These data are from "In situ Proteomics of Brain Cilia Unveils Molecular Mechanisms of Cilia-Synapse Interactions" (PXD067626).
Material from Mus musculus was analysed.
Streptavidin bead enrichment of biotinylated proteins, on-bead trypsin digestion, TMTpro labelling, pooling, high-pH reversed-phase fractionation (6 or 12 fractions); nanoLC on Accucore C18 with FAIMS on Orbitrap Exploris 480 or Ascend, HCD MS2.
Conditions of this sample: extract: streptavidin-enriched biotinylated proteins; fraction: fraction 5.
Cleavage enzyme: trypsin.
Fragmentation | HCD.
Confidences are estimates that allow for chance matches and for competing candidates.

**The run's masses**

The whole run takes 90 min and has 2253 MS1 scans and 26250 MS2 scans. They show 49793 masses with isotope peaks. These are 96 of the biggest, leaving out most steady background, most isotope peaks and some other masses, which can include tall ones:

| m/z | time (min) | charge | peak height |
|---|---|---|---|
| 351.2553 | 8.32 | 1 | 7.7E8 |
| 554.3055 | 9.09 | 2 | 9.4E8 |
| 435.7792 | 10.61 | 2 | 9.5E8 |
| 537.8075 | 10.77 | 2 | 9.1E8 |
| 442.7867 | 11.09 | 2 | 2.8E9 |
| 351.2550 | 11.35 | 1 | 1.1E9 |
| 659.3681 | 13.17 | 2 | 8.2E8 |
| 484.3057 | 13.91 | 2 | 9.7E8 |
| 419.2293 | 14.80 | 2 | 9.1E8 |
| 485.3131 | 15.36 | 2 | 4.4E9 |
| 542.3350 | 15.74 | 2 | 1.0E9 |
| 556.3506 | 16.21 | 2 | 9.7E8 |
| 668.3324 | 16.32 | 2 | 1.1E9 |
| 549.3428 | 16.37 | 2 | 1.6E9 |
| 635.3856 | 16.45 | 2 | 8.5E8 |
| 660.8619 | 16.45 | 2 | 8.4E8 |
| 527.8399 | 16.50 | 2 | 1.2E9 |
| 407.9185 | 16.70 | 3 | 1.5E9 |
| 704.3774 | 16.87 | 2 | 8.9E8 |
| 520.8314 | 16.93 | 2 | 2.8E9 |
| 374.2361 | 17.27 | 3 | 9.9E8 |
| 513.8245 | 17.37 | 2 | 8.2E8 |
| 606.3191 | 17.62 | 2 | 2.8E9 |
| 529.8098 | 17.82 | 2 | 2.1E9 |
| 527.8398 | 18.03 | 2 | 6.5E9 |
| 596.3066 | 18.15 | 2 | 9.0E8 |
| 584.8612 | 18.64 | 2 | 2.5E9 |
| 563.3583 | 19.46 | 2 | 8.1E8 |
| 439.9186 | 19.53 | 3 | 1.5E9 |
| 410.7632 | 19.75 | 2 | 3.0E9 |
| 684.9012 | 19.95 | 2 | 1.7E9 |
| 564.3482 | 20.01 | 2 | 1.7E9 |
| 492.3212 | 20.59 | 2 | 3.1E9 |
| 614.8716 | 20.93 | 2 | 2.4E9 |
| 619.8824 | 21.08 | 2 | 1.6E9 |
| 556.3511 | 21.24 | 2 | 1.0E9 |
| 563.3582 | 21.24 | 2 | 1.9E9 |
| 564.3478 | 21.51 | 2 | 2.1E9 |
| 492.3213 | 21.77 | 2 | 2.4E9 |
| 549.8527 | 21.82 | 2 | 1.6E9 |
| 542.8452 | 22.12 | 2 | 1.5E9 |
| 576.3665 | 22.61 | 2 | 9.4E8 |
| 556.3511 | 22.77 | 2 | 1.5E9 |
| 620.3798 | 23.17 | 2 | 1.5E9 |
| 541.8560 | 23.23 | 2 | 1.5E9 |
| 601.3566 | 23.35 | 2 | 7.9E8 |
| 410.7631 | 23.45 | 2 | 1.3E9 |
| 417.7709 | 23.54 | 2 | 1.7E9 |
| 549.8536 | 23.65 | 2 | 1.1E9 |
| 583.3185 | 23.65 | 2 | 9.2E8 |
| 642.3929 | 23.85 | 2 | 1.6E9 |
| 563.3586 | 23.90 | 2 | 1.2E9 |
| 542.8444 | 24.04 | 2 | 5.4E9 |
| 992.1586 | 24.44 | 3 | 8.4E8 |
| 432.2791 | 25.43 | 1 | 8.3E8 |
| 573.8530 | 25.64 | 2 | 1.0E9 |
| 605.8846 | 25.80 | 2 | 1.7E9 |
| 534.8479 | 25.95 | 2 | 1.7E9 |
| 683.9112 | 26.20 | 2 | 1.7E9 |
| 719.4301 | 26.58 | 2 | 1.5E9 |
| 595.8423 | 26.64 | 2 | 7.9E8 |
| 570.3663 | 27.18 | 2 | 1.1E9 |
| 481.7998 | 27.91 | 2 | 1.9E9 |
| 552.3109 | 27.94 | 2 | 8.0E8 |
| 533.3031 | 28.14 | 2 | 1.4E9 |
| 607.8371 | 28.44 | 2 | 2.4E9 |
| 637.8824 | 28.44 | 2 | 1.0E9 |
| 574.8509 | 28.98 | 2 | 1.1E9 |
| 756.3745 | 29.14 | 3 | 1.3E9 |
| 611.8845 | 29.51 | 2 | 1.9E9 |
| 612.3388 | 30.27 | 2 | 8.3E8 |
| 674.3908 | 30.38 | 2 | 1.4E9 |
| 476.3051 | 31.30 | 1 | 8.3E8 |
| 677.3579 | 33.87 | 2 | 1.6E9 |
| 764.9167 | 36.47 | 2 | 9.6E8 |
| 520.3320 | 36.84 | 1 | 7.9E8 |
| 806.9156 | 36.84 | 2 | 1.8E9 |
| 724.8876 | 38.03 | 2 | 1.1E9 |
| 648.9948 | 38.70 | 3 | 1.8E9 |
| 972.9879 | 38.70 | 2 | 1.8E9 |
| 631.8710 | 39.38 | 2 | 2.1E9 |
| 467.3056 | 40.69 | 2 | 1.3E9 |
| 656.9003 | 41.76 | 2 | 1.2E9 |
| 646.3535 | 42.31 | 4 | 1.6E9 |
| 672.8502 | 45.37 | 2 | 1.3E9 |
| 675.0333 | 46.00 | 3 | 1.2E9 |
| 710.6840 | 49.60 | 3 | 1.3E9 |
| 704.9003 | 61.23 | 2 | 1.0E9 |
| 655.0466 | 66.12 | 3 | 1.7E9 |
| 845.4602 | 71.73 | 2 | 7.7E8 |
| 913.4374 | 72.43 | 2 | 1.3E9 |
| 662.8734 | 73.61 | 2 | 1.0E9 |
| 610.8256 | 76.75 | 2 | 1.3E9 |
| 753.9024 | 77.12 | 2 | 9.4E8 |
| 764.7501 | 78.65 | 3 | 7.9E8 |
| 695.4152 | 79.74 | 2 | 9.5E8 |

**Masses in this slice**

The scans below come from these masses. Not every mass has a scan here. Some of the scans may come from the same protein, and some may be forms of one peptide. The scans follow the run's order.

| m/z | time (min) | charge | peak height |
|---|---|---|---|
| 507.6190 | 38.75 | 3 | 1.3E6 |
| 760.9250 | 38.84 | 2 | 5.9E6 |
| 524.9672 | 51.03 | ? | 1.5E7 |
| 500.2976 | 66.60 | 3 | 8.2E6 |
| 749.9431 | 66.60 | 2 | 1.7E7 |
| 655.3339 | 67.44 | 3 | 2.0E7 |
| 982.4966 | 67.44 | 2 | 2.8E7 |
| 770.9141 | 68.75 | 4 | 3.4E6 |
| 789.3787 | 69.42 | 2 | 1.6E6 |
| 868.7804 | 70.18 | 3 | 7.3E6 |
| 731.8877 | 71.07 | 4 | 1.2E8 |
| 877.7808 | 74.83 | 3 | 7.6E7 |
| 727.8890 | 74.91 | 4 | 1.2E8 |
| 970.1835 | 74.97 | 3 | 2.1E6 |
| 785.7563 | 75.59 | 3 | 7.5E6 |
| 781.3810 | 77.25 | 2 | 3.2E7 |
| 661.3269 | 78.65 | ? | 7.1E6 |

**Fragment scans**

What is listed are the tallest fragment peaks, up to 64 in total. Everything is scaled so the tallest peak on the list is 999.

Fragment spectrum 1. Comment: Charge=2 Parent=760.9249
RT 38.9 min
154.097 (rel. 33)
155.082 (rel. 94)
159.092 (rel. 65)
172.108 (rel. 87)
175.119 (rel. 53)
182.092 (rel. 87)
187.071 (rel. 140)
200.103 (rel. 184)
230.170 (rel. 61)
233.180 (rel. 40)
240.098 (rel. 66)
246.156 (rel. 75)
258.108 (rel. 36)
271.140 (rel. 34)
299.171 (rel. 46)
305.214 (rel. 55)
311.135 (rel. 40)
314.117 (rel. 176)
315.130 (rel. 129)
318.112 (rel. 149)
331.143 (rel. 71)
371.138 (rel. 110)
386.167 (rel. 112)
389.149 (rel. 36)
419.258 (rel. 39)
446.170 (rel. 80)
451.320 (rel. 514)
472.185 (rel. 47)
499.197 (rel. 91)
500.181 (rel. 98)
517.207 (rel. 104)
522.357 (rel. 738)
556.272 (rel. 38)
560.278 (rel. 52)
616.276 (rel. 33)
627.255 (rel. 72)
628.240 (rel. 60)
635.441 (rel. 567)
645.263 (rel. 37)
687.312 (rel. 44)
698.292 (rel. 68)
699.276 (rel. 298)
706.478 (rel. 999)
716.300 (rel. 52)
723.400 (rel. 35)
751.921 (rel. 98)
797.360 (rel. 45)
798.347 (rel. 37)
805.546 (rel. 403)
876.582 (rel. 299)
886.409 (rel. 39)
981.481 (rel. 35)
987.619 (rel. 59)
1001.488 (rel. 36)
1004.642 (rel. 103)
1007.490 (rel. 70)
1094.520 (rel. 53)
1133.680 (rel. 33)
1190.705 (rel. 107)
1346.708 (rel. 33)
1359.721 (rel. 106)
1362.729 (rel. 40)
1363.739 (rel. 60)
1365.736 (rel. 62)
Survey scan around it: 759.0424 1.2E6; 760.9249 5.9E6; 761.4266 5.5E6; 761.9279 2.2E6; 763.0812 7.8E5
Match: QAMGEQAVALAK(tmtpro) (99%)
From: Propionyl-CoA carboxylase alpha chain, mitochondrial (Pcca, Q91ZA3)
Ions assigned:
154.097 (rel. 33) <unknown>
155.082 (rel. 94) <unknown>
159.092 (rel. 65) <unknown>
172.108 (rel. 87) <a2>
175.119 (rel. 53) <unknown>
182.092 (rel. 87) <b2-H2O>
187.071 (rel. 140) <int GE>
200.103 (rel. 184) <b2>
230.170 (rel. 61) <unknown>
233.180 (rel. 40) <unknown>
240.098 (rel. 66) <int EQ-H2O>
246.156 (rel. 75) <unknown>
258.108 (rel. 36) <int EQ>
271.140 (rel. 34) <unknown>
299.171 (rel. 46) <int QAV>
305.214 (rel. 55) <tag ion>
311.135 (rel. 40) <unknown>
314.117 (rel. 176) <b3-NH3>
315.130 (rel. 129) <int GEQ>
318.112 (rel. 149) <int MGE>
331.143 (rel. 71) <b3>
371.138 (rel. 110) <b4-NH3>
386.167 (rel. 112) <int GEQA>
389.149 (rel. 36) <int AMGE>
419.258 (rel. 39) <unknown>
446.170 (rel. 80) <int MGEQ>
451.320 (rel. 514) <y1>
472.185 (rel. 47) <unknown>
499.197 (rel. 91) <b5-H2O>
500.181 (rel. 98) <b5-NH3>
517.207 (rel. 104) <b5>
522.357 (rel. 738) <y2>
556.272 (rel. 38) <unknown>
560.278 (rel. 52) <unknown>
616.276 (rel. 33) <unknown>
627.255 (rel. 72) <b6-H2O>
628.240 (rel. 60) <b6-NH3>
635.441 (rel. 567) <y3>
645.263 (rel. 37) <b6>
687.312 (rel. 44) <unknown>
698.292 (rel. 68) <b7-H2O>
699.276 (rel. 298) <b7-NH3>
706.478 (rel. 999) <y4>
716.300 (rel. 52) <b7>
723.400 (rel. 35) <unknown>
751.921 (rel. 98) <precursor-H2O²⁺>
797.360 (rel. 45) <b8-H2O>
798.347 (rel. 37) <b8-NH3>
805.546 (rel. 403) <y5>
876.582 (rel. 299) <y6>
886.409 (rel. 39) <b9>
981.481 (rel. 35) <b10-H2O>
987.619 (rel. 59) <y7-NH3>
1001.488 (rel. 36) <unknown>
1004.642 (rel. 103) <y7>
1007.490 (rel. 70) <unknown>
1094.520 (rel. 53) <unknown>
1133.680 (rel. 33) <y8>
1190.705 (rel. 107) <y9>
1346.708 (rel. 33) <unknown>
1359.721 (rel. 106) <unknown>
1362.729 (rel. 40) <unknown>
1363.739 (rel. 60) <unknown>
1365.736 (rel. 62) <unknown>

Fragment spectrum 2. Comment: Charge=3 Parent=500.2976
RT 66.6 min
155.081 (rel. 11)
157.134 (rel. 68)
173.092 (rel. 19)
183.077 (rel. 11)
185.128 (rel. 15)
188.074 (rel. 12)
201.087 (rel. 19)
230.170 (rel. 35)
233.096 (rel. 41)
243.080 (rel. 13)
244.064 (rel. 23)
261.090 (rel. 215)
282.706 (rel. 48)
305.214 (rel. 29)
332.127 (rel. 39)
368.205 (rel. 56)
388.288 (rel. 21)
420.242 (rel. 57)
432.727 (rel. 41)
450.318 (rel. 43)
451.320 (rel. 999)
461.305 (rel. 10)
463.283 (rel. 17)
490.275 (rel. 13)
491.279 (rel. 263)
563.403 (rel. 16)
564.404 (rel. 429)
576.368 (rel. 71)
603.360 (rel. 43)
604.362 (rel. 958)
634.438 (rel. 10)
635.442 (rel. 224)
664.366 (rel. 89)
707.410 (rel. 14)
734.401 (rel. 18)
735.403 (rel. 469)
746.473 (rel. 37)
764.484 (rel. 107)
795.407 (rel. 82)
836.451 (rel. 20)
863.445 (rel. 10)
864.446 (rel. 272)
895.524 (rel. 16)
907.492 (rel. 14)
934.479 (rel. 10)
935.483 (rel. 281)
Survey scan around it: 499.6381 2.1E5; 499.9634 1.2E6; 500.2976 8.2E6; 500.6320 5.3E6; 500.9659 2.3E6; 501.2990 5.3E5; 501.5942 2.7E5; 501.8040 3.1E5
Match: (tmtpro)-DAIMEAIK(tmtpro) (99%)
From: Propionyl-CoA carboxylase alpha chain, mitochondrial (Pcca, Q91ZA3)
Ions assigned:
155.081 (rel. 11) <unknown>
157.134 (rel. 68) <int AI-CO>
173.092 (rel. 19) <int EA-CO>
183.077 (rel. 11) <int EA-H2O>
185.128 (rel. 15) <int AI>
188.074 (rel. 12) <unknown>
201.087 (rel. 19) <int EA>
230.170 (rel. 35) <unknown>
233.096 (rel. 41) <int ME-CO>
243.080 (rel. 13) <int ME-H2O>
244.064 (rel. 23) <unknown>
261.090 (rel. 215) <int ME>
282.706 (rel. 48) <y2²⁺>
305.214 (rel. 29) <tag ion>
332.127 (rel. 39) <int MEA>
368.205 (rel. 56) <unknown>
388.288 (rel. 21) <unknown>
420.242 (rel. 57) <b1>
432.727 (rel. 41) <unknown>
450.318 (rel. 43) <unknown>
451.320 (rel. 999) <y1>
461.305 (rel. 10) <unknown>
463.283 (rel. 17) <a2>
490.275 (rel. 13) <unknown>
491.279 (rel. 263) <b2>
563.403 (rel. 16) <unknown>
564.404 (rel. 429) <y2>
576.368 (rel. 71) <a3>
603.360 (rel. 43) <unknown>
604.362 (rel. 958) <b3>
634.438 (rel. 10) <unknown>
635.442 (rel. 224) <y3>
664.366 (rel. 89) <unknown>
707.410 (rel. 14) <a4>
734.401 (rel. 18) <unknown>
735.403 (rel. 469) <b4>
746.473 (rel. 37) <y4-H2O>
764.484 (rel. 107) <y4>
795.407 (rel. 82) <unknown>
836.451 (rel. 20) <a5>
863.445 (rel. 10) <unknown>
864.446 (rel. 272) <b5>
895.524 (rel. 16) <y5>
907.492 (rel. 14) <a6>
934.479 (rel. 10) <unknown>
935.483 (rel. 281) <b6>

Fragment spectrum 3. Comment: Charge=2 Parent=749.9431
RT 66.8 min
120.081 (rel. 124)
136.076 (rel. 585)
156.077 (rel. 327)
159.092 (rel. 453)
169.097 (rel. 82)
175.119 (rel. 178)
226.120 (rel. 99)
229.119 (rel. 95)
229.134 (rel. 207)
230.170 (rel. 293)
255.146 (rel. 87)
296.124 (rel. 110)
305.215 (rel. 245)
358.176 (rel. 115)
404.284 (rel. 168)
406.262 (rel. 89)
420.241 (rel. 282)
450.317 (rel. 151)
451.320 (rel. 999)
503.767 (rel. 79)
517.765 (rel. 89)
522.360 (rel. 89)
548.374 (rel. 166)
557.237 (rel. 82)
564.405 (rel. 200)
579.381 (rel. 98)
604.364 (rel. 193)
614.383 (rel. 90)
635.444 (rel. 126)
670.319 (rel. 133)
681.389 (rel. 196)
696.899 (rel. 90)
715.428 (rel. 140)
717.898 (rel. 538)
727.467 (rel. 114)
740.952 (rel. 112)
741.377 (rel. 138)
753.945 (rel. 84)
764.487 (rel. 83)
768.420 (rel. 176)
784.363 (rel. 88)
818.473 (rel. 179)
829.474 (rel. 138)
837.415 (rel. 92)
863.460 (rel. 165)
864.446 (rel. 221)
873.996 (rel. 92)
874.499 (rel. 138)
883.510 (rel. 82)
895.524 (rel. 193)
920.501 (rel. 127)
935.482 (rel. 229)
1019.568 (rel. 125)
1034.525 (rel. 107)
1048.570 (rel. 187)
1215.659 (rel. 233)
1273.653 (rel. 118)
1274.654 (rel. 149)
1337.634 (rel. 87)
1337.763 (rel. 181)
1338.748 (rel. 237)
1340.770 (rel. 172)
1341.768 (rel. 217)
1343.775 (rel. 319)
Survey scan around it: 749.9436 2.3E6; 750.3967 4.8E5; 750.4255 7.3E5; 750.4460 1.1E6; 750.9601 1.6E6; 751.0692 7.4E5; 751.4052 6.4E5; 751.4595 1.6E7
Same neutral mass as scan 2, at another charge and at about the same time. The peaks in common include scan 2's b3, b5, b6, y1, y2, y3, y4 and y5.
Match: (tmtpro)-DAIMEAIK(tmtpro) (99%)
From: Propionyl-CoA carboxylase alpha chain, mitochondrial (Pcca, Q91ZA3)
Ions assigned:
120.081 (rel. 124) <unknown>
136.076 (rel. 585) <unknown>
156.077 (rel. 327) <unknown>
159.092 (rel. 453) <unknown>
169.097 (rel. 82) <unknown>
175.119 (rel. 178) <unknown>
226.120 (rel. 99) <unknown>
229.119 (rel. 95) <unknown>
229.134 (rel. 207) <unknown>
230.170 (rel. 293) <unknown>
255.146 (rel. 87) <unknown>
296.124 (rel. 110) <unknown>
305.215 (rel. 245) <tag ion>
358.176 (rel. 115) <unknown>
404.284 (rel. 168) <unknown>
406.262 (rel. 89) <unknown>
420.241 (rel. 282) <b1>
450.317 (rel. 151) <unknown>
451.320 (rel. 999) <y1>
503.767 (rel. 79) <unknown>
517.765 (rel. 89) <unknown>
522.360 (rel. 89) <unknown>
548.374 (rel. 166) <unknown>
557.237 (rel. 82) <unknown>
564.405 (rel. 200) <y2>
579.381 (rel. 98) <unknown>
604.364 (rel. 193) <b3>
614.383 (rel. 90) <unknown>
635.444 (rel. 126) <y3>
670.319 (rel. 133) <unknown>
681.389 (rel. 196) <unknown>
696.899 (rel. 90) <unknown>
715.428 (rel. 140) <unknown>
717.898 (rel. 538) <unknown>
727.467 (rel. 114) <unknown>
740.952 (rel. 112) <unknown>
741.377 (rel. 138) <unknown>
753.945 (rel. 84) <unknown>
764.487 (rel. 83) <y4>
768.420 (rel. 176) <unknown>
784.363 (rel. 88) <unknown>
818.473 (rel. 179) <unknown>
829.474 (rel. 138) <unknown>
837.415 (rel. 92) <unknown>
863.460 (rel. 165) <unknown>
864.446 (rel. 221) <b5>
873.996 (rel. 92) <unknown>
874.499 (rel. 138) <unknown>
883.510 (rel. 82) <unknown>
895.524 (rel. 193) <y5>
920.501 (rel. 127) <unknown>
935.482 (rel. 229) <b6>
1019.568 (rel. 125) <unknown>
1034.525 (rel. 107) <unknown>
1048.570 (rel. 187) <b7>
1215.659 (rel. 233) <unknown>
1273.653 (rel. 118) <unknown>
1274.654 (rel. 149) <unknown>
1337.634 (rel. 87) <unknown>
1337.763 (rel. 181) <unknown>
1338.748 (rel. 237) <unknown>
1340.770 (rel. 172) <unknown>
1341.768 (rel. 217) <unknown>
1343.775 (rel. 319) <unknown>

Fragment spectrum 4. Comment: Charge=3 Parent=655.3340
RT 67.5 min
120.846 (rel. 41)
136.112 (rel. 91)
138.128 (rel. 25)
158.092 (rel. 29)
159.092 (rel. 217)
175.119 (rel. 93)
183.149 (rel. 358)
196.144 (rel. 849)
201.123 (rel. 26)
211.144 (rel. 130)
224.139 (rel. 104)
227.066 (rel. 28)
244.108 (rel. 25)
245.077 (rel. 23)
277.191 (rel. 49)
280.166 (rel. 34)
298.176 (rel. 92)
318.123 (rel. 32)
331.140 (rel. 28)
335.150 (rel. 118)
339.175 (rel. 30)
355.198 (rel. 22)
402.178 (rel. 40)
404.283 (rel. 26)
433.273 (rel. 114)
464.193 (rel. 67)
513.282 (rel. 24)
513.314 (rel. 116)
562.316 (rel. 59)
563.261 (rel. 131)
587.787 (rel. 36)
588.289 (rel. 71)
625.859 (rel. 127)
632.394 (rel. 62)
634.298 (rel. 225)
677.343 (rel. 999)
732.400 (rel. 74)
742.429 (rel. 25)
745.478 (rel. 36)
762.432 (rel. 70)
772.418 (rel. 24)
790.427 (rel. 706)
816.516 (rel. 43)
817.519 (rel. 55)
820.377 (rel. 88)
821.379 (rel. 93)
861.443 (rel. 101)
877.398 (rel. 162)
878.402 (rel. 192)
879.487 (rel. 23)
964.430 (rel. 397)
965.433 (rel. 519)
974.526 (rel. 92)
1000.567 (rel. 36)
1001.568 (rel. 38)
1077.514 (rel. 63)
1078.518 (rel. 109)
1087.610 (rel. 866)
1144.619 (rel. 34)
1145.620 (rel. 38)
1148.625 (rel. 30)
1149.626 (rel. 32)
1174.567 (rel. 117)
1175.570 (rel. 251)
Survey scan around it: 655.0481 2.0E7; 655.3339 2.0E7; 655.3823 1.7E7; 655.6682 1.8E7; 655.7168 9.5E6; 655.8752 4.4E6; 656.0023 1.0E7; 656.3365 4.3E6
Match: (tmtpro)-QEDIPISGWAVEC(cam)R (99%)
From: Propionyl-CoA carboxylase alpha chain, mitochondrial (Pcca, Q91ZA3)
Ions assigned:
120.846 (rel. 41) <unknown>
136.112 (rel. 91) <unknown>
138.128 (rel. 25) <unknown>
158.092 (rel. 29) <y1-NH3>
159.092 (rel. 217) <W immonium>
175.119 (rel. 93) <y1>
183.149 (rel. 358) <int IP-CO>
196.144 (rel. 849) <unknown>
201.123 (rel. 26) <int IS>
211.144 (rel. 130) <int IP>
224.139 (rel. 104) <unknown>
227.066 (rel. 28) <int ED-H2O>
244.108 (rel. 25) <int GW>
245.077 (rel. 23) <int ED>
277.191 (rel. 49) <unknown>
280.166 (rel. 34) <int PIS-H2O>
298.176 (rel. 92) <int PIS>
318.123 (rel. 32) <y2-NH3>
331.140 (rel. 28) <int SGW>
335.150 (rel. 118) <y2>
339.175 (rel. 30) <unknown>
355.198 (rel. 22) <int PISG>
402.178 (rel. 40) <y6-NH3²⁺>
404.283 (rel. 26) <unknown>
433.273 (rel. 114) <b1>
464.193 (rel. 67) <y3>
513.282 (rel. 24) <unknown>
513.314 (rel. 116) <unknown>
562.316 (rel. 59) <b2>
563.261 (rel. 131) <y4>
587.787 (rel. 36) <y10²⁺>
588.289 (rel. 71) <unknown>
625.859 (rel. 127) <unknown>
632.394 (rel. 62) <unknown>
634.298 (rel. 225) <y5>
677.343 (rel. 999) <b3>
732.400 (rel. 74) <unknown>
742.429 (rel. 25) <unknown>
745.478 (rel. 36) <unknown>
762.432 (rel. 70) <a4>
772.418 (rel. 24) <b4-H2O>
790.427 (rel. 706) <b4>
816.516 (rel. 43) <unknown>
817.519 (rel. 55) <unknown>
820.377 (rel. 88) <y6>
821.379 (rel. 93) <y6+i>
861.443 (rel. 101) <unknown>
877.398 (rel. 162) <y7>
878.402 (rel. 192) <unknown>
879.487 (rel. 23) <unknown>
964.430 (rel. 397) <y8>
965.433 (rel. 519) <unknown>
974.526 (rel. 92) <unknown>
1000.567 (rel. 36) <b6>
1001.568 (rel. 38) <b6+i>
1077.514 (rel. 63) <y9>
1078.518 (rel. 109) <unknown>
1087.610 (rel. 866) <unknown>
1144.619 (rel. 34) <b8>
1145.620 (rel. 38) <b8+i>
1148.625 (rel. 30) <unknown>
1149.626 (rel. 32) <unknown>
1174.567 (rel. 117) <y10>
1175.570 (rel. 251) <unknown>

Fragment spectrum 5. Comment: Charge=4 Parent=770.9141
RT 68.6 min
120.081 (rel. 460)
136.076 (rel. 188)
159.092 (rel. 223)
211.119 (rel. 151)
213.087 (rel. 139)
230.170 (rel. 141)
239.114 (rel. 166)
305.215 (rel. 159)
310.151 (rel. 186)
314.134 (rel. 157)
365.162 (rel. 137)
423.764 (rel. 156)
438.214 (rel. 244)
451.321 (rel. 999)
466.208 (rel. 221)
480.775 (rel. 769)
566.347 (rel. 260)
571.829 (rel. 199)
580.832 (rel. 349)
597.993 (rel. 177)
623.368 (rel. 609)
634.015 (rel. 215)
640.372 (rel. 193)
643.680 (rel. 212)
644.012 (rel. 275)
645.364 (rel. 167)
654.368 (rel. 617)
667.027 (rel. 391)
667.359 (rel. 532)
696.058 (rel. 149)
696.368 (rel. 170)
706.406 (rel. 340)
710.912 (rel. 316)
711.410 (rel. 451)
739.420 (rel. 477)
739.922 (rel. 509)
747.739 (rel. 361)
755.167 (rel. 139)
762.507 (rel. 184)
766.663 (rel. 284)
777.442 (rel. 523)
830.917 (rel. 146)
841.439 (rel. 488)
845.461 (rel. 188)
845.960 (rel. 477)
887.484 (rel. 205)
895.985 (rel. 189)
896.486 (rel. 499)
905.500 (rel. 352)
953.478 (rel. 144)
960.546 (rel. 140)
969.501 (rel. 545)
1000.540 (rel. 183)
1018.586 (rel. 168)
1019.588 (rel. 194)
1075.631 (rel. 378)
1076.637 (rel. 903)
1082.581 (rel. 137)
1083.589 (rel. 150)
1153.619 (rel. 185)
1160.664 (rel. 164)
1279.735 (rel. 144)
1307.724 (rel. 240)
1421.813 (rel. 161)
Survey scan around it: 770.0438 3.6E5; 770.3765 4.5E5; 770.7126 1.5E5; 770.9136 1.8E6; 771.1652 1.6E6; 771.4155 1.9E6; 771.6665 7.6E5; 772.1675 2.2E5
Match: (tmtpro)-RLAAEDVTFIGPDTHAIQAM(ox)GDK(tmtpro) (99%)
From: Propionyl-CoA carboxylase alpha chain, mitochondrial (Pcca, Q91ZA3)
Ions assigned:
120.081 (rel. 460) <F immonium>
136.076 (rel. 188) <unknown>
159.092 (rel. 223) <unknown>
211.119 (rel. 151) <int TH-CO>
213.087 (rel. 139) <int PD>
230.170 (rel. 141) <unknown>
239.114 (rel. 166) <int TH>
305.215 (rel. 159) <tag ion>
310.151 (rel. 186) <int THA>
314.134 (rel. 157) <int PDT>
365.162 (rel. 137) <unknown>
423.764 (rel. 156) <unknown>
438.214 (rel. 244) <unknown>
451.321 (rel. 999) <y1>
466.208 (rel. 221) <unknown>
480.775 (rel. 769) <b6²⁺>
566.347 (rel. 260) <y2>
571.829 (rel. 199) <b8-H2O²⁺>
580.832 (rel. 349) <b8²⁺>
597.993 (rel. 177) <unknown>
623.368 (rel. 609) <y3>
634.015 (rel. 215) <unknown>
640.372 (rel. 193) <unknown>
643.680 (rel. 212) <unknown>
644.012 (rel. 275) <unknown>
645.364 (rel. 167) <b9-H2O²⁺>
654.368 (rel. 617) <b9²⁺>
667.027 (rel. 391) <b16³⁺>
667.359 (rel. 532) <b16³⁺+i>
696.058 (rel. 149) <unknown>
696.368 (rel. 170) <y10²⁺>
706.406 (rel. 340) <y4-CH4SO>
710.912 (rel. 316) <b10²⁺>
711.410 (rel. 451) <b10²⁺+i>
739.420 (rel. 477) <b11²⁺>
739.922 (rel. 509) <b11²⁺+i>
747.739 (rel. 361) <unknown>
755.167 (rel. 139) <unknown>
762.507 (rel. 184) <unknown>
766.663 (rel. 284) <precursor-NH3⁴⁺>
777.442 (rel. 523) <y5-CH4SO>
830.917 (rel. 146) <y13²⁺>
841.439 (rel. 488) <y5>
845.461 (rel. 188) <b13²⁺>
845.960 (rel. 477) <unknown>
887.484 (rel. 205) <unknown>
895.985 (rel. 189) <b14²⁺>
896.486 (rel. 499) <unknown>
905.500 (rel. 352) <y6-CH4SO>
953.478 (rel. 144) <unknown>
960.546 (rel. 140) <b6>
969.501 (rel. 545) <y6>
1000.540 (rel. 183) <unknown>
1018.586 (rel. 168) <y7-CH4SO>
1019.588 (rel. 194) <y7-CH4SO+i>
1075.631 (rel. 378) <unknown>
1076.637 (rel. 903) <unknown>
1082.581 (rel. 137) <y7>
1083.589 (rel. 150) <y7+i>
1153.619 (rel. 185) <y8>
1160.664 (rel. 164) <b8>
1279.735 (rel. 144) <a9>
1307.724 (rel. 240) <b9>
1421.813 (rel. 161) <unknown>

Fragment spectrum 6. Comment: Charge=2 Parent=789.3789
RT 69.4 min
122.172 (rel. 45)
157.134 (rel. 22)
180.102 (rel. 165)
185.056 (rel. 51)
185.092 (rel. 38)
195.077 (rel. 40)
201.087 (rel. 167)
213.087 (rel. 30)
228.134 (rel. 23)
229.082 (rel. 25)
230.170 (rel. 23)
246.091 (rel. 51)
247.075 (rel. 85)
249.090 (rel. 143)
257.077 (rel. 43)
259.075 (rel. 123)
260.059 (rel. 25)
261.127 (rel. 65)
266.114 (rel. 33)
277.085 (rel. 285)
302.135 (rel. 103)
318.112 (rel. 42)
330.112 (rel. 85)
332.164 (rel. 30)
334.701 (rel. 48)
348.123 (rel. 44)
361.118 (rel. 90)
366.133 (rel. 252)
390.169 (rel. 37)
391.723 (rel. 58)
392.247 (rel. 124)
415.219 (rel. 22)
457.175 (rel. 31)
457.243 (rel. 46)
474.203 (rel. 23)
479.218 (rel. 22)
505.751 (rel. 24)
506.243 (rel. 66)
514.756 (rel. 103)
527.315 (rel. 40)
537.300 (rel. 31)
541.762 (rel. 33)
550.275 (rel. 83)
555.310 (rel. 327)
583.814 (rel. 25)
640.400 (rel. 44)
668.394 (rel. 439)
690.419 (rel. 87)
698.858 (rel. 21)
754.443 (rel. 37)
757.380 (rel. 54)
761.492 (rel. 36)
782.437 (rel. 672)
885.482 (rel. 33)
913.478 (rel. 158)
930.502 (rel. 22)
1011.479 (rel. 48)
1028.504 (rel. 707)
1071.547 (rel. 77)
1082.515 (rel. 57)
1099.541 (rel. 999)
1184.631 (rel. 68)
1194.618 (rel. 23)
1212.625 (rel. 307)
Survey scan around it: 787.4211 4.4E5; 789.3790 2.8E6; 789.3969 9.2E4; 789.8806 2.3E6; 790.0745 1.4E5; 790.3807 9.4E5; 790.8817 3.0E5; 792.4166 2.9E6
Match: (tmtpro)-SYLNMDAIM(ox)EA (99%)
From: Propionyl-CoA carboxylase alpha chain, mitochondrial (Pcca, Q91ZA3)
Ions assigned:
122.172 (rel. 45) <unknown>
157.134 (rel. 22) <unknown>
180.102 (rel. 165) <unknown>
185.056 (rel. 51) <unknown>
185.092 (rel. 38) <unknown>
195.077 (rel. 40) <unknown>
201.087 (rel. 167) <y2-H2O>
213.087 (rel. 30) <unknown>
228.134 (rel. 23) <int LN>
229.082 (rel. 25) <unknown>
230.170 (rel. 23) <unknown>
246.091 (rel. 51) <int NM>
247.075 (rel. 85) <int MD>
249.090 (rel. 143) <int M(ox)E-CO>
257.077 (rel. 43) <unknown>
259.075 (rel. 123) <int M(ox)E-H2O>
260.059 (rel. 25) <unknown>
261.127 (rel. 65) <int IM(ox)>
266.114 (rel. 33) <unknown>
277.085 (rel. 285) <int M(ox)E>
302.135 (rel. 103) <y3-CH4SO>
318.112 (rel. 42) <int MDA>
330.112 (rel. 85) <unknown>
332.164 (rel. 30) <int AIM(ox)>
334.701 (rel. 48) <unknown>
348.123 (rel. 44) <y3-H2O>
361.118 (rel. 90) <int NMD>
366.133 (rel. 252) <y3>
390.169 (rel. 37) <int IM(ox)E>
391.723 (rel. 58) <unknown>
392.247 (rel. 124) <b1>
415.219 (rel. 22) <y4-CH4SO>
457.175 (rel. 31) <unknown>
457.243 (rel. 46) <unknown>
474.203 (rel. 23) <int LNMD>
479.218 (rel. 22) <y4>
505.751 (rel. 24) <unknown>
506.243 (rel. 66) <unknown>
514.756 (rel. 103) <unknown>
527.315 (rel. 40) <a2>
537.300 (rel. 31) <b2-H2O>
541.762 (rel. 33) <unknown>
550.275 (rel. 83) <unknown>
555.310 (rel. 327) <b2>
583.814 (rel. 25) <unknown>
640.400 (rel. 44) <a3>
668.394 (rel. 439) <b3>
690.419 (rel. 87) <unknown>
698.858 (rel. 21) <unknown>
754.443 (rel. 37) <a4>
757.380 (rel. 54) <precursor-CH4SO²⁺>
761.492 (rel. 36) <unknown>
782.437 (rel. 672) <b4>
885.482 (rel. 33) <a5>
913.478 (rel. 158) <b5>
930.502 (rel. 22) <unknown>
1011.479 (rel. 48) <b6-NH3>
1028.504 (rel. 707) <b6>
1071.547 (rel. 77) <a7>
1082.515 (rel. 57) <b7-NH3>
1099.541 (rel. 999) <b7>
1184.631 (rel. 68) <a8>
1194.618 (rel. 23) <b8-H2O>
1212.625 (rel. 307) <b8>

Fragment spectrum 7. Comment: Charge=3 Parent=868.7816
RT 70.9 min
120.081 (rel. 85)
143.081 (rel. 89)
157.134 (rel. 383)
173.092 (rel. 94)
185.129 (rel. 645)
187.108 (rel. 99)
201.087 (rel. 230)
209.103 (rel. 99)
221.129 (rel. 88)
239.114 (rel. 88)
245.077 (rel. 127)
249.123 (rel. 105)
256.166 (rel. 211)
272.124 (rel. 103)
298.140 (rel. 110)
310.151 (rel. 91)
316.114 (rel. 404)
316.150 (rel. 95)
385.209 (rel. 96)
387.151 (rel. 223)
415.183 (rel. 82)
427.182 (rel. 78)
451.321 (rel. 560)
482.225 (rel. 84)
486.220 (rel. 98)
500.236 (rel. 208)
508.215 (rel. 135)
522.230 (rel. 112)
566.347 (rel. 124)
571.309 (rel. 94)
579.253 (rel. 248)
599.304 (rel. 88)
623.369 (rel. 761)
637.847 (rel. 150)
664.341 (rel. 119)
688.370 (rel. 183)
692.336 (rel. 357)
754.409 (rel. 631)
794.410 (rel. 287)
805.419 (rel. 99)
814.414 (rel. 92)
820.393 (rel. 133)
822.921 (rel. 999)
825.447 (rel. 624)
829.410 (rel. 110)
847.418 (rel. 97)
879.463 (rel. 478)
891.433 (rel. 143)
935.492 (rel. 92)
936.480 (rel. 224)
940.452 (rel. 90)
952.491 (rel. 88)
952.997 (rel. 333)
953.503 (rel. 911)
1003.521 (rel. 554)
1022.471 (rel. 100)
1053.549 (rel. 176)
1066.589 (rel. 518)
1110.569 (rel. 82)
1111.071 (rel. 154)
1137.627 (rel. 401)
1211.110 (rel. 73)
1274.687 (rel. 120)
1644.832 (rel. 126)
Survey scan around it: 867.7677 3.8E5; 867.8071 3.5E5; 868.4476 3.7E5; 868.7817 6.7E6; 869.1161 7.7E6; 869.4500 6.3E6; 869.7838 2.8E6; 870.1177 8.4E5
Relative to scan 5, the neutral mass is about 476.30 Da lighter. The peaks in common include that scan's y1, y2 and y3.
Match: LAAEDVTFIGPDTHAIQAMGDK(tmtpro) (99%)
From: Propionyl-CoA carboxylase alpha chain, mitochondrial (Pcca, Q91ZA3)
Ions assigned:
120.081 (rel. 85) <F immonium>
143.081 (rel. 89) <int AA>
157.134 (rel. 383) <a2>
173.092 (rel. 94) <int AE-CO>
185.129 (rel. 645) <b2>
187.108 (rel. 99) <unknown>
201.087 (rel. 230) <int AE>
209.103 (rel. 99) <int HA>
221.129 (rel. 88) <int TF-CO>
239.114 (rel. 88) <int TH>
245.077 (rel. 127) <int ED>
249.123 (rel. 105) <int TF>
256.166 (rel. 211) <b3>
272.124 (rel. 103) <int AAE>
298.140 (rel. 110) <int DVT-H2O>
310.151 (rel. 91) <int THA>
316.114 (rel. 404) <int AED>
316.150 (rel. 95) <int DVT>
385.209 (rel. 96) <b4>
387.151 (rel. 223) <int AAED>
415.183 (rel. 82) <int AEDV>
427.182 (rel. 78) <unknown>
451.321 (rel. 560) <y1>
482.225 (rel. 84) <b5-H2O>
486.220 (rel. 98) <unknown>
500.236 (rel. 208) <b5>
508.215 (rel. 135) <unknown>
522.230 (rel. 112) <int PDTHA>
566.347 (rel. 124) <y2>
571.309 (rel. 94) <a6>
579.253 (rel. 248) <unknown>
599.304 (rel. 88) <b6>
623.369 (rel. 761) <y3>
637.847 (rel. 150) <y9²⁺>
664.341 (rel. 119) <unknown>
688.370 (rel. 183) <y10²⁺>
692.336 (rel. 357) <unknown>
754.409 (rel. 631) <y4>
794.410 (rel. 287) <y12²⁺>
805.419 (rel. 99) <unknown>
814.414 (rel. 92) <y13-NH3²⁺>
820.393 (rel. 133) <unknown>
822.921 (rel. 999) <y13²⁺>
825.447 (rel. 624) <y5>
829.410 (rel. 110) <b8-H2O>
847.418 (rel. 97) <b8>
879.463 (rel. 478) <y14²⁺>
891.433 (rel. 143) <unknown>
935.492 (rel. 92) <y6-H2O>
936.480 (rel. 224) <y6-NH3>
940.452 (rel. 90) <unknown>
952.491 (rel. 88) <unknown>
952.997 (rel. 333) <y15²⁺>
953.503 (rel. 911) <y6>
1003.521 (rel. 554) <y16²⁺>
1022.471 (rel. 100) <unknown>
1053.549 (rel. 176) <unknown>
1066.589 (rel. 518) <y7>
1110.569 (rel. 82) <y18²⁺>
1111.071 (rel. 154) <y18²⁺+i>
1137.627 (rel. 401) <y8>
1211.110 (rel. 73) <unknown>
1274.687 (rel. 120) <y9>
1644.832 (rel. 126) <y13>

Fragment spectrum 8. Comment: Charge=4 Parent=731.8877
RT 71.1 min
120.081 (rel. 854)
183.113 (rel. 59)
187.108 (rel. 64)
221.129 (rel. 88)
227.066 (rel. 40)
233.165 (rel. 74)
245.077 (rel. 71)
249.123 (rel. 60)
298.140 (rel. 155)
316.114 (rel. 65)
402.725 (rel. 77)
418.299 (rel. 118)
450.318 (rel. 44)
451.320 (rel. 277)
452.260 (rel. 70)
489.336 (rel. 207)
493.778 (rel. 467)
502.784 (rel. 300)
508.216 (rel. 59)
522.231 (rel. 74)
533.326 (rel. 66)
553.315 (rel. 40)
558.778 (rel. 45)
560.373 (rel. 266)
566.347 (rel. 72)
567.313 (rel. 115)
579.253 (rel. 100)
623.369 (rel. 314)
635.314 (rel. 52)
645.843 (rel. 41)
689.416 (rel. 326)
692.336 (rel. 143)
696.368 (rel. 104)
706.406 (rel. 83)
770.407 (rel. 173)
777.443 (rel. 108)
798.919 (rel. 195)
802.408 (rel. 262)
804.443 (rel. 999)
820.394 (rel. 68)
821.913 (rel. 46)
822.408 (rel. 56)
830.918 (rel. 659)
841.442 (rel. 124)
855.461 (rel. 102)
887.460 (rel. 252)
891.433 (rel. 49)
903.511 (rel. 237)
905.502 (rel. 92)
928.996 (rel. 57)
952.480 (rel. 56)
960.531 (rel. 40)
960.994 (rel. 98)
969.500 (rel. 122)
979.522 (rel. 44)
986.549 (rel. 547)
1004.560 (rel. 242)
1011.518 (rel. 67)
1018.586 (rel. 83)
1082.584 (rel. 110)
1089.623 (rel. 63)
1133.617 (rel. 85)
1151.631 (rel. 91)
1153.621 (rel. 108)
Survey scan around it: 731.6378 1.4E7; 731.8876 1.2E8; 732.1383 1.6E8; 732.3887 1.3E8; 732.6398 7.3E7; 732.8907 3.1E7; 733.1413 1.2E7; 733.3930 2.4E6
Relative to scan 5, this peptide measures about 156.11 Da lighter. Recurring here: scan 5's y2, y3, y5, y6, y7, y8, y10²⁺ and y13²⁺. Shifted by that mass: that scan's b6 to 804.443 (b5 here), b8 to 1004.560 (b7 here), b9 to 1151.631 (b8 here).
Match: (tmtpro)-LAAEDVTFIGPDTHAIQAM(ox)GDK(tmtpro) (99%)
From: Propionyl-CoA carboxylase alpha chain, mitochondrial (Pcca, Q91ZA3)
Ions assigned:
120.081 (rel. 854) <F immonium>
183.113 (rel. 59) <unknown>
187.108 (rel. 64) <unknown>
221.129 (rel. 88) <int TF-CO>
227.066 (rel. 40) <int ED-H2O>
233.165 (rel. 74) <unknown>
245.077 (rel. 71) <int ED>
249.123 (rel. 60) <int TF>
298.140 (rel. 155) <unknown>
316.114 (rel. 65) <int AED>
402.725 (rel. 77) <unknown>
418.299 (rel. 118) <b1>
450.318 (rel. 44) <unknown>
451.320 (rel. 277) <y1>
452.260 (rel. 70) <unknown>
489.336 (rel. 207) <b2>
493.778 (rel. 467) <unknown>
502.784 (rel. 300) <unknown>
508.216 (rel. 59) <unknown>
522.231 (rel. 74) <int PDTHA>
533.326 (rel. 66) <unknown>
553.315 (rel. 40) <unknown>
558.778 (rel. 45) <unknown>
560.373 (rel. 266) <b3>
566.347 (rel. 72) <y2>
567.313 (rel. 115) <unknown>
579.253 (rel. 100) <unknown>
623.369 (rel. 314) <y3>
635.314 (rel. 52) <int PDTHAI>
645.843 (rel. 41) <y9²⁺>
689.416 (rel. 326) <b4>
692.336 (rel. 143) <unknown>
696.368 (rel. 104) <y10²⁺>
706.406 (rel. 83) <y4-CH4SO>
770.407 (rel. 173) <y4>
777.443 (rel. 108) <y5-CH4SO>
798.919 (rel. 195) <y13-CH4SO²⁺>
802.408 (rel. 262) <y12²⁺>
804.443 (rel. 999) <b5>
820.394 (rel. 68) <unknown>
821.913 (rel. 46) <y13-H2O²⁺>
822.408 (rel. 56) <y13-NH3²⁺>
830.918 (rel. 659) <y13²⁺>
841.442 (rel. 124) <y5>
855.461 (rel. 102) <y14-CH4SO²⁺>
887.460 (rel. 252) <y14²⁺>
891.433 (rel. 49) <unknown>
903.511 (rel. 237) <b6>
905.502 (rel. 92) <y6-CH4SO>
928.996 (rel. 57) <y15-CH4SO²⁺>
952.480 (rel. 56) <y6-NH3>
960.531 (rel. 40) <unknown>
960.994 (rel. 98) <y15²⁺>
969.500 (rel. 122) <y6>
979.522 (rel. 44) <y16-CH4SO²⁺>
986.549 (rel. 547) <b7-H2O>
1004.560 (rel. 242) <b7>
1011.518 (rel. 67) <y16²⁺>
1018.586 (rel. 83) <y7-CH4SO>
1082.584 (rel. 110) <y7>
1089.623 (rel. 63) <y8-CH4SO>
1133.617 (rel. 85) <b8-H2O>
1151.631 (rel. 91) <b8>
1153.621 (rel. 108) <y8>

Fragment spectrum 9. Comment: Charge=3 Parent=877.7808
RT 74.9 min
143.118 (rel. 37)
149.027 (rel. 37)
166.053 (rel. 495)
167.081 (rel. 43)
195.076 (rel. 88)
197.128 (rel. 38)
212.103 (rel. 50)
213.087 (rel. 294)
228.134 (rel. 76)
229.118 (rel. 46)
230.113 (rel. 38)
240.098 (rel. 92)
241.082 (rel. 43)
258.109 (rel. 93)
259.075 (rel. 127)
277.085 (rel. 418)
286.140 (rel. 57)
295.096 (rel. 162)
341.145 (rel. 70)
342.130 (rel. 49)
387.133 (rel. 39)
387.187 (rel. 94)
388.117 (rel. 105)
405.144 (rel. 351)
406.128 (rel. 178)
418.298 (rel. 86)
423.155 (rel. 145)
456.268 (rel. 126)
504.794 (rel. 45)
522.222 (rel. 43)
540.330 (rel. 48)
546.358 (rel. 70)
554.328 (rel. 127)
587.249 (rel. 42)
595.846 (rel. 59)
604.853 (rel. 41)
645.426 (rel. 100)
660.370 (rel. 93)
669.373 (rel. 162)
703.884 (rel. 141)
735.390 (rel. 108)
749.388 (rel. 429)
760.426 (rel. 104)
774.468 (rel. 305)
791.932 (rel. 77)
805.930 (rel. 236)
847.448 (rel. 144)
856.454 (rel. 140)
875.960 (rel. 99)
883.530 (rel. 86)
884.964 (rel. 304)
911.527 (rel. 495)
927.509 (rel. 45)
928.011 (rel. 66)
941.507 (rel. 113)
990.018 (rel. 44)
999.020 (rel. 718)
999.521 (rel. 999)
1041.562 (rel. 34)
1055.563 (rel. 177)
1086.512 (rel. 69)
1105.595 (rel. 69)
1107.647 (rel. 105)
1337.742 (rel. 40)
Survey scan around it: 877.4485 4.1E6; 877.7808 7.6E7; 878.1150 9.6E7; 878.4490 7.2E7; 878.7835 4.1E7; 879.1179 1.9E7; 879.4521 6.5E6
Match: (tmtpro)-LQVEHPVTEC(cam)ITGLDLVQEM(ox) (99%)
From: Propionyl-CoA carboxylase alpha chain, mitochondrial (Pcca, Q91ZA3)
Ions assigned:
143.118 (rel. 37) <unknown>
149.027 (rel. 37) <unknown>
166.053 (rel. 495) <y1>
167.081 (rel. 43) <unknown>
195.076 (rel. 88) <unknown>
197.128 (rel. 38) <int PV>
212.103 (rel. 50) <unknown>
213.087 (rel. 294) <unknown>
228.134 (rel. 76) <int QV>
229.118 (rel. 46) <int VE>
230.113 (rel. 38) <int QE-CO>
240.098 (rel. 92) <int QE-H2O>
241.082 (rel. 43) <unknown>
258.109 (rel. 93) <int QE>
259.075 (rel. 127) <unknown>
277.085 (rel. 418) <y2-H2O>
286.140 (rel. 57) <int GLD>
295.096 (rel. 162) <y2>
341.145 (rel. 70) <unknown>
342.130 (rel. 49) <unknown>
387.133 (rel. 39) <unknown>
387.187 (rel. 94) <int TGLD>
388.117 (rel. 105) <unknown>
405.144 (rel. 351) <y3-H2O>
406.128 (rel. 178) <y3-NH3>
418.298 (rel. 86) <b1>
423.155 (rel. 145) <y3>
456.268 (rel. 126) <b5²⁺>
504.794 (rel. 45) <b6²⁺>
522.222 (rel. 43) <y4>
540.330 (rel. 48) <unknown>
546.358 (rel. 70) <b2>
554.328 (rel. 127) <b7²⁺>
587.249 (rel. 42) <int PVTEC(cam)>
595.846 (rel. 59) <b8-H2O²⁺>
604.853 (rel. 41) <b8²⁺>
645.426 (rel. 100) <b3>
660.370 (rel. 93) <b9-H2O²⁺>
669.373 (rel. 162) <b9²⁺>
703.884 (rel. 141) <unknown>
735.390 (rel. 108) <unknown>
749.388 (rel. 429) <b10²⁺>
760.426 (rel. 104) <unknown>
774.468 (rel. 305) <b4>
791.932 (rel. 77) <unknown>
805.930 (rel. 236) <b11²⁺>
847.448 (rel. 144) <b12-H2O²⁺>
856.454 (rel. 140) <b12²⁺>
875.960 (rel. 99) <b13-H2O²⁺>
883.530 (rel. 86) <a5>
884.964 (rel. 304) <b13²⁺>
911.527 (rel. 495) <b5>
927.509 (rel. 45) <unknown>
928.011 (rel. 66) <unknown>
941.507 (rel. 113) <b14²⁺>
990.018 (rel. 44) <b15-H2O²⁺>
999.020 (rel. 718) <b15²⁺>
999.521 (rel. 999) <b15²⁺+i>
1041.562 (rel. 34) <unknown>
1055.563 (rel. 177) <b16²⁺>
1086.512 (rel. 69) <unknown>
1105.595 (rel. 69) <unknown>
1107.647 (rel. 105) <b7>
1337.742 (rel. 40) <b9>

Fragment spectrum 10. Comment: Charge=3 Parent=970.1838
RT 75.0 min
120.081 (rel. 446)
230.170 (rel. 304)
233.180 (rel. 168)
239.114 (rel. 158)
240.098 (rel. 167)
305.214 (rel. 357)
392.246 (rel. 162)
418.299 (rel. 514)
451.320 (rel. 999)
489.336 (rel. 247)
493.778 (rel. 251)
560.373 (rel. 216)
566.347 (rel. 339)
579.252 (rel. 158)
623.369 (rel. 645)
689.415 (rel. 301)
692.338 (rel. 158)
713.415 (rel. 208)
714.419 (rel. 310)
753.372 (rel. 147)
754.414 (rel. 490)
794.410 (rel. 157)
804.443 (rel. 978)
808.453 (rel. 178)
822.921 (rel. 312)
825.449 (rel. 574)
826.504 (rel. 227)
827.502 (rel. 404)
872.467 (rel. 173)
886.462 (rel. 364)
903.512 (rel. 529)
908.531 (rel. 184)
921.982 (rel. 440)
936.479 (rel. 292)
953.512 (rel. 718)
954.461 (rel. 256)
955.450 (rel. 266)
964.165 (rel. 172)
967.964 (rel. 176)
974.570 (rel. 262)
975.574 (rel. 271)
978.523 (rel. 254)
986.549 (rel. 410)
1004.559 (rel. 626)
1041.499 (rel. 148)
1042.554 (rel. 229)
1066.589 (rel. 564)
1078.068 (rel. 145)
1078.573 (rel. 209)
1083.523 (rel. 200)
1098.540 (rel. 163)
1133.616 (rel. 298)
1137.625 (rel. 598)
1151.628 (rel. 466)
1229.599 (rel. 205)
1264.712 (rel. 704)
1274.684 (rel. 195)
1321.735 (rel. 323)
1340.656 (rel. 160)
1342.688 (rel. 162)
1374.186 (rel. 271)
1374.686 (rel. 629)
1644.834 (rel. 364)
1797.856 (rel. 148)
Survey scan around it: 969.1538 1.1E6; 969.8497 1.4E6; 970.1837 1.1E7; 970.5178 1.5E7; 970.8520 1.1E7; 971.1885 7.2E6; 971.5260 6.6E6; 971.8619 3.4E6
Relative to scan 7, the neutral mass is about 304.21 Da heavier. Shared peaks include scan 7's y5, y6, y7, y8, y9, y12²⁺, y13 and y13²⁺. Shifted by that mass: that scan's b2 to 489.336, b3 to 560.373, b4 to 689.415, b5 to 804.443, b6 to 903.512.
Match: (tmtpro)-LAAEDVTFIGPDTHAIQAMGDK(tmtpro) (99%)
From: Propionyl-CoA carboxylase alpha chain, mitochondrial (Pcca, Q91ZA3)
Ions assigned:
120.081 (rel. 446) <F immonium>
230.170 (rel. 304) <unknown>
233.180 (rel. 168) <unknown>
239.114 (rel. 158) <int TH>
240.098 (rel. 167) <unknown>
305.214 (rel. 357) <tag ion>
392.246 (rel. 162) <unknown>
418.299 (rel. 514) <b1>
451.320 (rel. 999) <y1>
489.336 (rel. 247) <b2>
493.778 (rel. 251) <unknown>
560.373 (rel. 216) <b3>
566.347 (rel. 339) <y2>
579.252 (rel. 158) <unknown>
623.369 (rel. 645) <y3>
689.415 (rel. 301) <b4>
692.338 (rel. 158) <unknown>
713.415 (rel. 208) <unknown>
714.419 (rel. 310) <unknown>
753.372 (rel. 147) <unknown>
754.414 (rel. 490) <y4>
794.410 (rel. 157) <y12²⁺>
804.443 (rel. 978) <b5>
808.453 (rel. 178) <unknown>
822.921 (rel. 312) <y13²⁺>
825.449 (rel. 574) <y5>
826.504 (rel. 227) <unknown>
827.502 (rel. 404) <unknown>
872.467 (rel. 173) <unknown>
886.462 (rel. 364) <b14²⁺>
903.512 (rel. 529) <b6>
908.531 (rel. 184) <unknown>
921.982 (rel. 440) <b15²⁺>
936.479 (rel. 292) <y6-NH3>
953.512 (rel. 718) <y6>
954.461 (rel. 256) <unknown>
955.450 (rel. 266) <unknown>
964.165 (rel. 172) <unknown>
967.964 (rel. 176) <unknown>
974.570 (rel. 262) <unknown>
975.574 (rel. 271) <unknown>
978.523 (rel. 254) <b16²⁺>
986.549 (rel. 410) <b7-H2O>
1004.559 (rel. 626) <b7>
1041.499 (rel. 148) <unknown>
1042.554 (rel. 229) <b17²⁺>
1066.589 (rel. 564) <y7>
1078.068 (rel. 145) <b18²⁺>
1078.573 (rel. 209) <b18²⁺+i>
1083.523 (rel. 200) <unknown>
1098.540 (rel. 163) <unknown>
1133.616 (rel. 298) <b8-H2O>
1137.625 (rel. 598) <y8>
1151.628 (rel. 466) <b8>
1229.599 (rel. 205) <unknown>
1264.712 (rel. 704) <b9>
1274.684 (rel. 195) <y9>
1321.735 (rel. 323) <b10>
1340.656 (rel. 160) <unknown>
1342.688 (rel. 162) <unknown>
1374.186 (rel. 271) <unknown>
1374.686 (rel. 629) <unknown>
1644.834 (rel. 364) <y13>
1797.856 (rel. 148) <unknown>

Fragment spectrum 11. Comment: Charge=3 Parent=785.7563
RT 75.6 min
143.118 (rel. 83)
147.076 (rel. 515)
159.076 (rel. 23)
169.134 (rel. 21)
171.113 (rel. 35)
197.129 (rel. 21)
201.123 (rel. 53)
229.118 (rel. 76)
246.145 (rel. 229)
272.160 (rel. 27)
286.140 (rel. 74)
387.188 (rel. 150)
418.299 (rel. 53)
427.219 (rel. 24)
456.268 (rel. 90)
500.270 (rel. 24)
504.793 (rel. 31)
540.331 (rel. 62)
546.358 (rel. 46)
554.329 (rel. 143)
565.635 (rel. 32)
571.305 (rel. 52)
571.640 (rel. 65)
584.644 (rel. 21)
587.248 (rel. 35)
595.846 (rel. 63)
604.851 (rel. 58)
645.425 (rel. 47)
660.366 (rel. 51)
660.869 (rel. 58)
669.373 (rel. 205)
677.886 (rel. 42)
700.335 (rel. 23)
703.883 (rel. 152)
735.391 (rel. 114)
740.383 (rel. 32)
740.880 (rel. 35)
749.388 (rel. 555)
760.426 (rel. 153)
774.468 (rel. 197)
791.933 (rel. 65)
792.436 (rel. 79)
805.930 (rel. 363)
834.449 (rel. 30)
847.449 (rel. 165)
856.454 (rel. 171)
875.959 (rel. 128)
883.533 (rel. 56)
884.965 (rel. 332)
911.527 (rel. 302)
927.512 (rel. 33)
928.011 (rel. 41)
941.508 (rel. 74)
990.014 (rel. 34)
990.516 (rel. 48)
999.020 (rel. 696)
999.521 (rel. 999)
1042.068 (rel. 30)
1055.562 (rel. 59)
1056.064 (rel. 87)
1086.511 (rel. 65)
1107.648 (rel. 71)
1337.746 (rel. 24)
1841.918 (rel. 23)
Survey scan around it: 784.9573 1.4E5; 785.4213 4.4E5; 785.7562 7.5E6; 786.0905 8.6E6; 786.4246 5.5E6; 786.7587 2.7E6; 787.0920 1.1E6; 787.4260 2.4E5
Against scan 9, this peptide measures about 276.07 Da lighter. Recurring here: scan 9's b9²⁺, b10²⁺, b11²⁺, b12²⁺, b13²⁺, b14²⁺, b15²⁺ and b16²⁺. Moved by the same mass: scan 9's y3 to 147.076 (y1 here), y4 to 246.145 (y2 here).
Match: (tmtpro)-LQVEHPVTEC(cam)ITGLDLVQ (99%)
From: Propionyl-CoA carboxylase alpha chain, mitochondrial (Pcca, Q91ZA3)
Ions assigned:
143.118 (rel. 83) <int GL-CO>
147.076 (rel. 515) <y1>
159.076 (rel. 23) <int TG>
169.134 (rel. 21) <int PV-CO>
171.113 (rel. 35) <int GL>
197.129 (rel. 21) <int PV>
201.123 (rel. 53) <int VT>
229.118 (rel. 76) <y2-NH3>
246.145 (rel. 229) <y2>
272.160 (rel. 27) <int ITG>
286.140 (rel. 74) <int GLD>
387.188 (rel. 150) <int TGLD>
418.299 (rel. 53) <b1>
427.219 (rel. 24) <int PVTE>
456.268 (rel. 90) <b5²⁺>
500.270 (rel. 24) <unknown>
504.793 (rel. 31) <b6²⁺>
540.331 (rel. 62) <unknown>
546.358 (rel. 46) <b2>
554.329 (rel. 143) <b7²⁺>
565.635 (rel. 32) <unknown>
571.305 (rel. 52) <unknown>
571.640 (rel. 65) <unknown>
584.644 (rel. 21) <unknown>
587.248 (rel. 35) <int PVTEC(cam)>
595.846 (rel. 63) <b8-H2O²⁺>
604.851 (rel. 58) <b8²⁺>
645.425 (rel. 47) <b3>
660.366 (rel. 51) <b9-H2O²⁺>
660.869 (rel. 58) <b9-H2O²⁺+i>
669.373 (rel. 205) <b9²⁺>
677.886 (rel. 42) <unknown>
700.335 (rel. 23) <int PVTEC(cam)I>
703.883 (rel. 152) <unknown>
735.391 (rel. 114) <unknown>
740.383 (rel. 32) <b10-H2O²⁺>
740.880 (rel. 35) <b10-NH3²⁺>
749.388 (rel. 555) <b10²⁺>
760.426 (rel. 153) <unknown>
774.468 (rel. 197) <b4>
791.933 (rel. 65) <unknown>
792.436 (rel. 79) <unknown>
805.930 (rel. 363) <b11²⁺>
834.449 (rel. 30) <unknown>
847.449 (rel. 165) <b12-H2O²⁺>
856.454 (rel. 171) <b12²⁺>
875.959 (rel. 128) <b13-H2O²⁺>
883.533 (rel. 56) <a5>
884.965 (rel. 332) <b13²⁺>
911.527 (rel. 302) <b5>
927.512 (rel. 33) <unknown>
928.011 (rel. 41) <unknown>
941.508 (rel. 74) <b14²⁺>
990.014 (rel. 34) <b15-H2O²⁺>
990.516 (rel. 48) <b15-NH3²⁺>
999.020 (rel. 696) <b15²⁺>
999.521 (rel. 999) <b15²⁺+i>
1042.068 (rel. 30) <unknown>
1055.562 (rel. 59) <b16²⁺>
1056.064 (rel. 87) <b16²⁺+i>
1086.511 (rel. 65) <unknown>
1107.648 (rel. 71) <b7>
1337.746 (rel. 24) <b9>
1841.918 (rel. 23) <unknown>

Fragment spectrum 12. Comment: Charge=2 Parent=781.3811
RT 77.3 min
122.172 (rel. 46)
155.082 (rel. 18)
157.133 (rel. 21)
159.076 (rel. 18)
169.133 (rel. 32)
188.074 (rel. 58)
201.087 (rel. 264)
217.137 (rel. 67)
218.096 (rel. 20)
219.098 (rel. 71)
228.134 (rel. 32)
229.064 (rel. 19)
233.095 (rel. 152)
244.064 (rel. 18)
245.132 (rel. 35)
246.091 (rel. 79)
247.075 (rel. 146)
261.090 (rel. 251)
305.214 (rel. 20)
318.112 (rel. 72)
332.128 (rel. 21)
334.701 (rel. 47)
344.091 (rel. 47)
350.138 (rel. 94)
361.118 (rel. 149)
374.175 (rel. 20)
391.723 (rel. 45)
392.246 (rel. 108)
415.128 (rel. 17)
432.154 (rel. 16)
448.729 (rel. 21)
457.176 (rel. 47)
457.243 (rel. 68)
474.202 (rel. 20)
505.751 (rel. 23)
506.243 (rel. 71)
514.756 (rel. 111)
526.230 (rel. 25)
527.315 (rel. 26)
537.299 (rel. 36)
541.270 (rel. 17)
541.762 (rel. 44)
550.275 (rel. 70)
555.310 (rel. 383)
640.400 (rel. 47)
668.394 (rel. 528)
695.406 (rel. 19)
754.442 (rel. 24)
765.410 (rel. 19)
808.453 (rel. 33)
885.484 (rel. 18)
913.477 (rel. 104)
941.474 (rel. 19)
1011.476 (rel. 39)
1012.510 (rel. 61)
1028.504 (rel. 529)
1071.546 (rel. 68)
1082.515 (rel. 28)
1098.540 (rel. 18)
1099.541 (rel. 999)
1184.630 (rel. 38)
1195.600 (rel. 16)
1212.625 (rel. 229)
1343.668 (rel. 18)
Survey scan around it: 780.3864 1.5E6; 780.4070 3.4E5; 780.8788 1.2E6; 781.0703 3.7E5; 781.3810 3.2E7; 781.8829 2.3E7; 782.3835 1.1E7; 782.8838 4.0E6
Relative to scan 6, this peptide measures about 16.00 Da lighter. Recurring here: scan 6's b1, b2, b3, b5, b6, b7 and b8. Shifted by that mass: that scan's y3 to 350.138.
Match: (tmtpro)-SYLNMDAIMEA (99%)
From: Propionyl-CoA carboxylase alpha chain, mitochondrial (Pcca, Q91ZA3)
Ions assigned:
122.172 (rel. 46) <unknown>
155.082 (rel. 18) <unknown>
157.133 (rel. 21) <unknown>
159.076 (rel. 18) <unknown>
169.133 (rel. 32) <unknown>
188.074 (rel. 58) <unknown>
201.087 (rel. 264) <y2-H2O>
217.137 (rel. 67) <int IM-CO>
218.096 (rel. 20) <int NM-CO>
219.098 (rel. 71) <y2>
228.134 (rel. 32) <int LN>
229.064 (rel. 19) <unknown>
233.095 (rel. 152) <int ME-CO>
244.064 (rel. 18) <unknown>
245.132 (rel. 35) <int IM>
246.091 (rel. 79) <int NM>
247.075 (rel. 146) <int MD>
261.090 (rel. 251) <int ME>
305.214 (rel. 20) <tag ion>
318.112 (rel. 72) <int MDA>
332.128 (rel. 21) <y3-H2O>
334.701 (rel. 47) <unknown>
344.091 (rel. 47) <unknown>
350.138 (rel. 94) <y3>
361.118 (rel. 149) <int NMD>
374.175 (rel. 20) <int IME>
391.723 (rel. 45) <unknown>
392.246 (rel. 108) <b1>
415.128 (rel. 17) <unknown>
432.154 (rel. 16) <int NMDA>
448.729 (rel. 21) <unknown>
457.176 (rel. 47) <unknown>
457.243 (rel. 68) <unknown>
474.202 (rel. 20) <int LNMD>
505.751 (rel. 23) <unknown>
506.243 (rel. 71) <unknown>
514.756 (rel. 111) <unknown>
526.230 (rel. 25) <unknown>
527.315 (rel. 26) <a2>
537.299 (rel. 36) <b2-H2O>
541.270 (rel. 17) <unknown>
541.762 (rel. 44) <unknown>
550.275 (rel. 70) <unknown>
555.310 (rel. 383) <b2>
640.400 (rel. 47) <a3>
668.394 (rel. 528) <b3>
695.406 (rel. 19) <unknown>
754.442 (rel. 24) <unknown>
765.410 (rel. 19) <b4-NH3>
808.453 (rel. 33) <unknown>
885.484 (rel. 18) <a5>
913.477 (rel. 104) <b5>
941.474 (rel. 19) <unknown>
1011.476 (rel. 39) <b6-NH3>
1012.510 (rel. 61) <unknown>
1028.504 (rel. 529) <b6>
1071.546 (rel. 68) <a7>
1082.515 (rel. 28) <b7-NH3>
1098.540 (rel. 18) <unknown>
1099.541 (rel. 999) <b7>
1184.630 (rel. 38) <a8>
1195.600 (rel. 16) <b8-NH3>
1212.625 (rel. 229) <b8>
1343.668 (rel. 18) <b9>

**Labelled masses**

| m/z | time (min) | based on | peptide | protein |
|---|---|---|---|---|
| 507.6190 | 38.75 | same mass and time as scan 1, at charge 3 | QAMGEQAVALAK(tmtpro) | Pcca |
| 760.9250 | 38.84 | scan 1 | QAMGEQAVALAK(tmtpro) | Pcca |
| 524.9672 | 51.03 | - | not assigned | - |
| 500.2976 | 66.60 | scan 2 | (tmtpro)-DAIMEAIK(tmtpro) | Pcca |
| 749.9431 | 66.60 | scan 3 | (tmtpro)-DAIMEAIK(tmtpro) | Pcca |
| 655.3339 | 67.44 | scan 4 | (tmtpro)-QEDIPISGWAVEC(cam)R | Pcca |
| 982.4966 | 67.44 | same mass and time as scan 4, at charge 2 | (tmtpro)-QEDIPISGWAVEC(cam)R | Pcca |
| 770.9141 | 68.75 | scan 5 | (tmtpro)-RLAAEDVTFIGPDTHAIQAM(ox)GDK(tmtpro) | Pcca |
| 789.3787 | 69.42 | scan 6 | (tmtpro)-SYLNMDAIM(ox)EA | Pcca |
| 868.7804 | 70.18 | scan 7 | LAAEDVTFIGPDTHAIQAMGDK(tmtpro) | Pcca |
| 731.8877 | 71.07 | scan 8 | (tmtpro)-LAAEDVTFIGPDTHAIQAM(ox)GDK(tmtpro) | Pcca |
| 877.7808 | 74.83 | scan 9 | (tmtpro)-LQVEHPVTEC(cam)ITGLDLVQEM(ox) | Pcca |
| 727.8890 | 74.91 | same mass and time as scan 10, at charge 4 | (tmtpro)-LAAEDVTFIGPDTHAIQAMGDK(tmtpro) | Pcca |
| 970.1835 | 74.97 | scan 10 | (tmtpro)-LAAEDVTFIGPDTHAIQAMGDK(tmtpro) | Pcca |
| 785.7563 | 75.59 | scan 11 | (tmtpro)-LQVEHPVTEC(cam)ITGLDLVQ | Pcca |
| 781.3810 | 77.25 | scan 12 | (tmtpro)-SYLNMDAIMEA | Pcca |
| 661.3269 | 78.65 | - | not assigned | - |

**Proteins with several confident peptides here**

- Scans 1, 2, 3, 4, 5, 6, 7, 8, 9, 10, 11 and 12: 8 peptides of Propionyl-CoA carboxylase alpha chain, mitochondrial (Pcca, Q91ZA3). These scans cover residues 116-128, 151-173, 310-321, 350-369 and 382-395 of its 724 residues.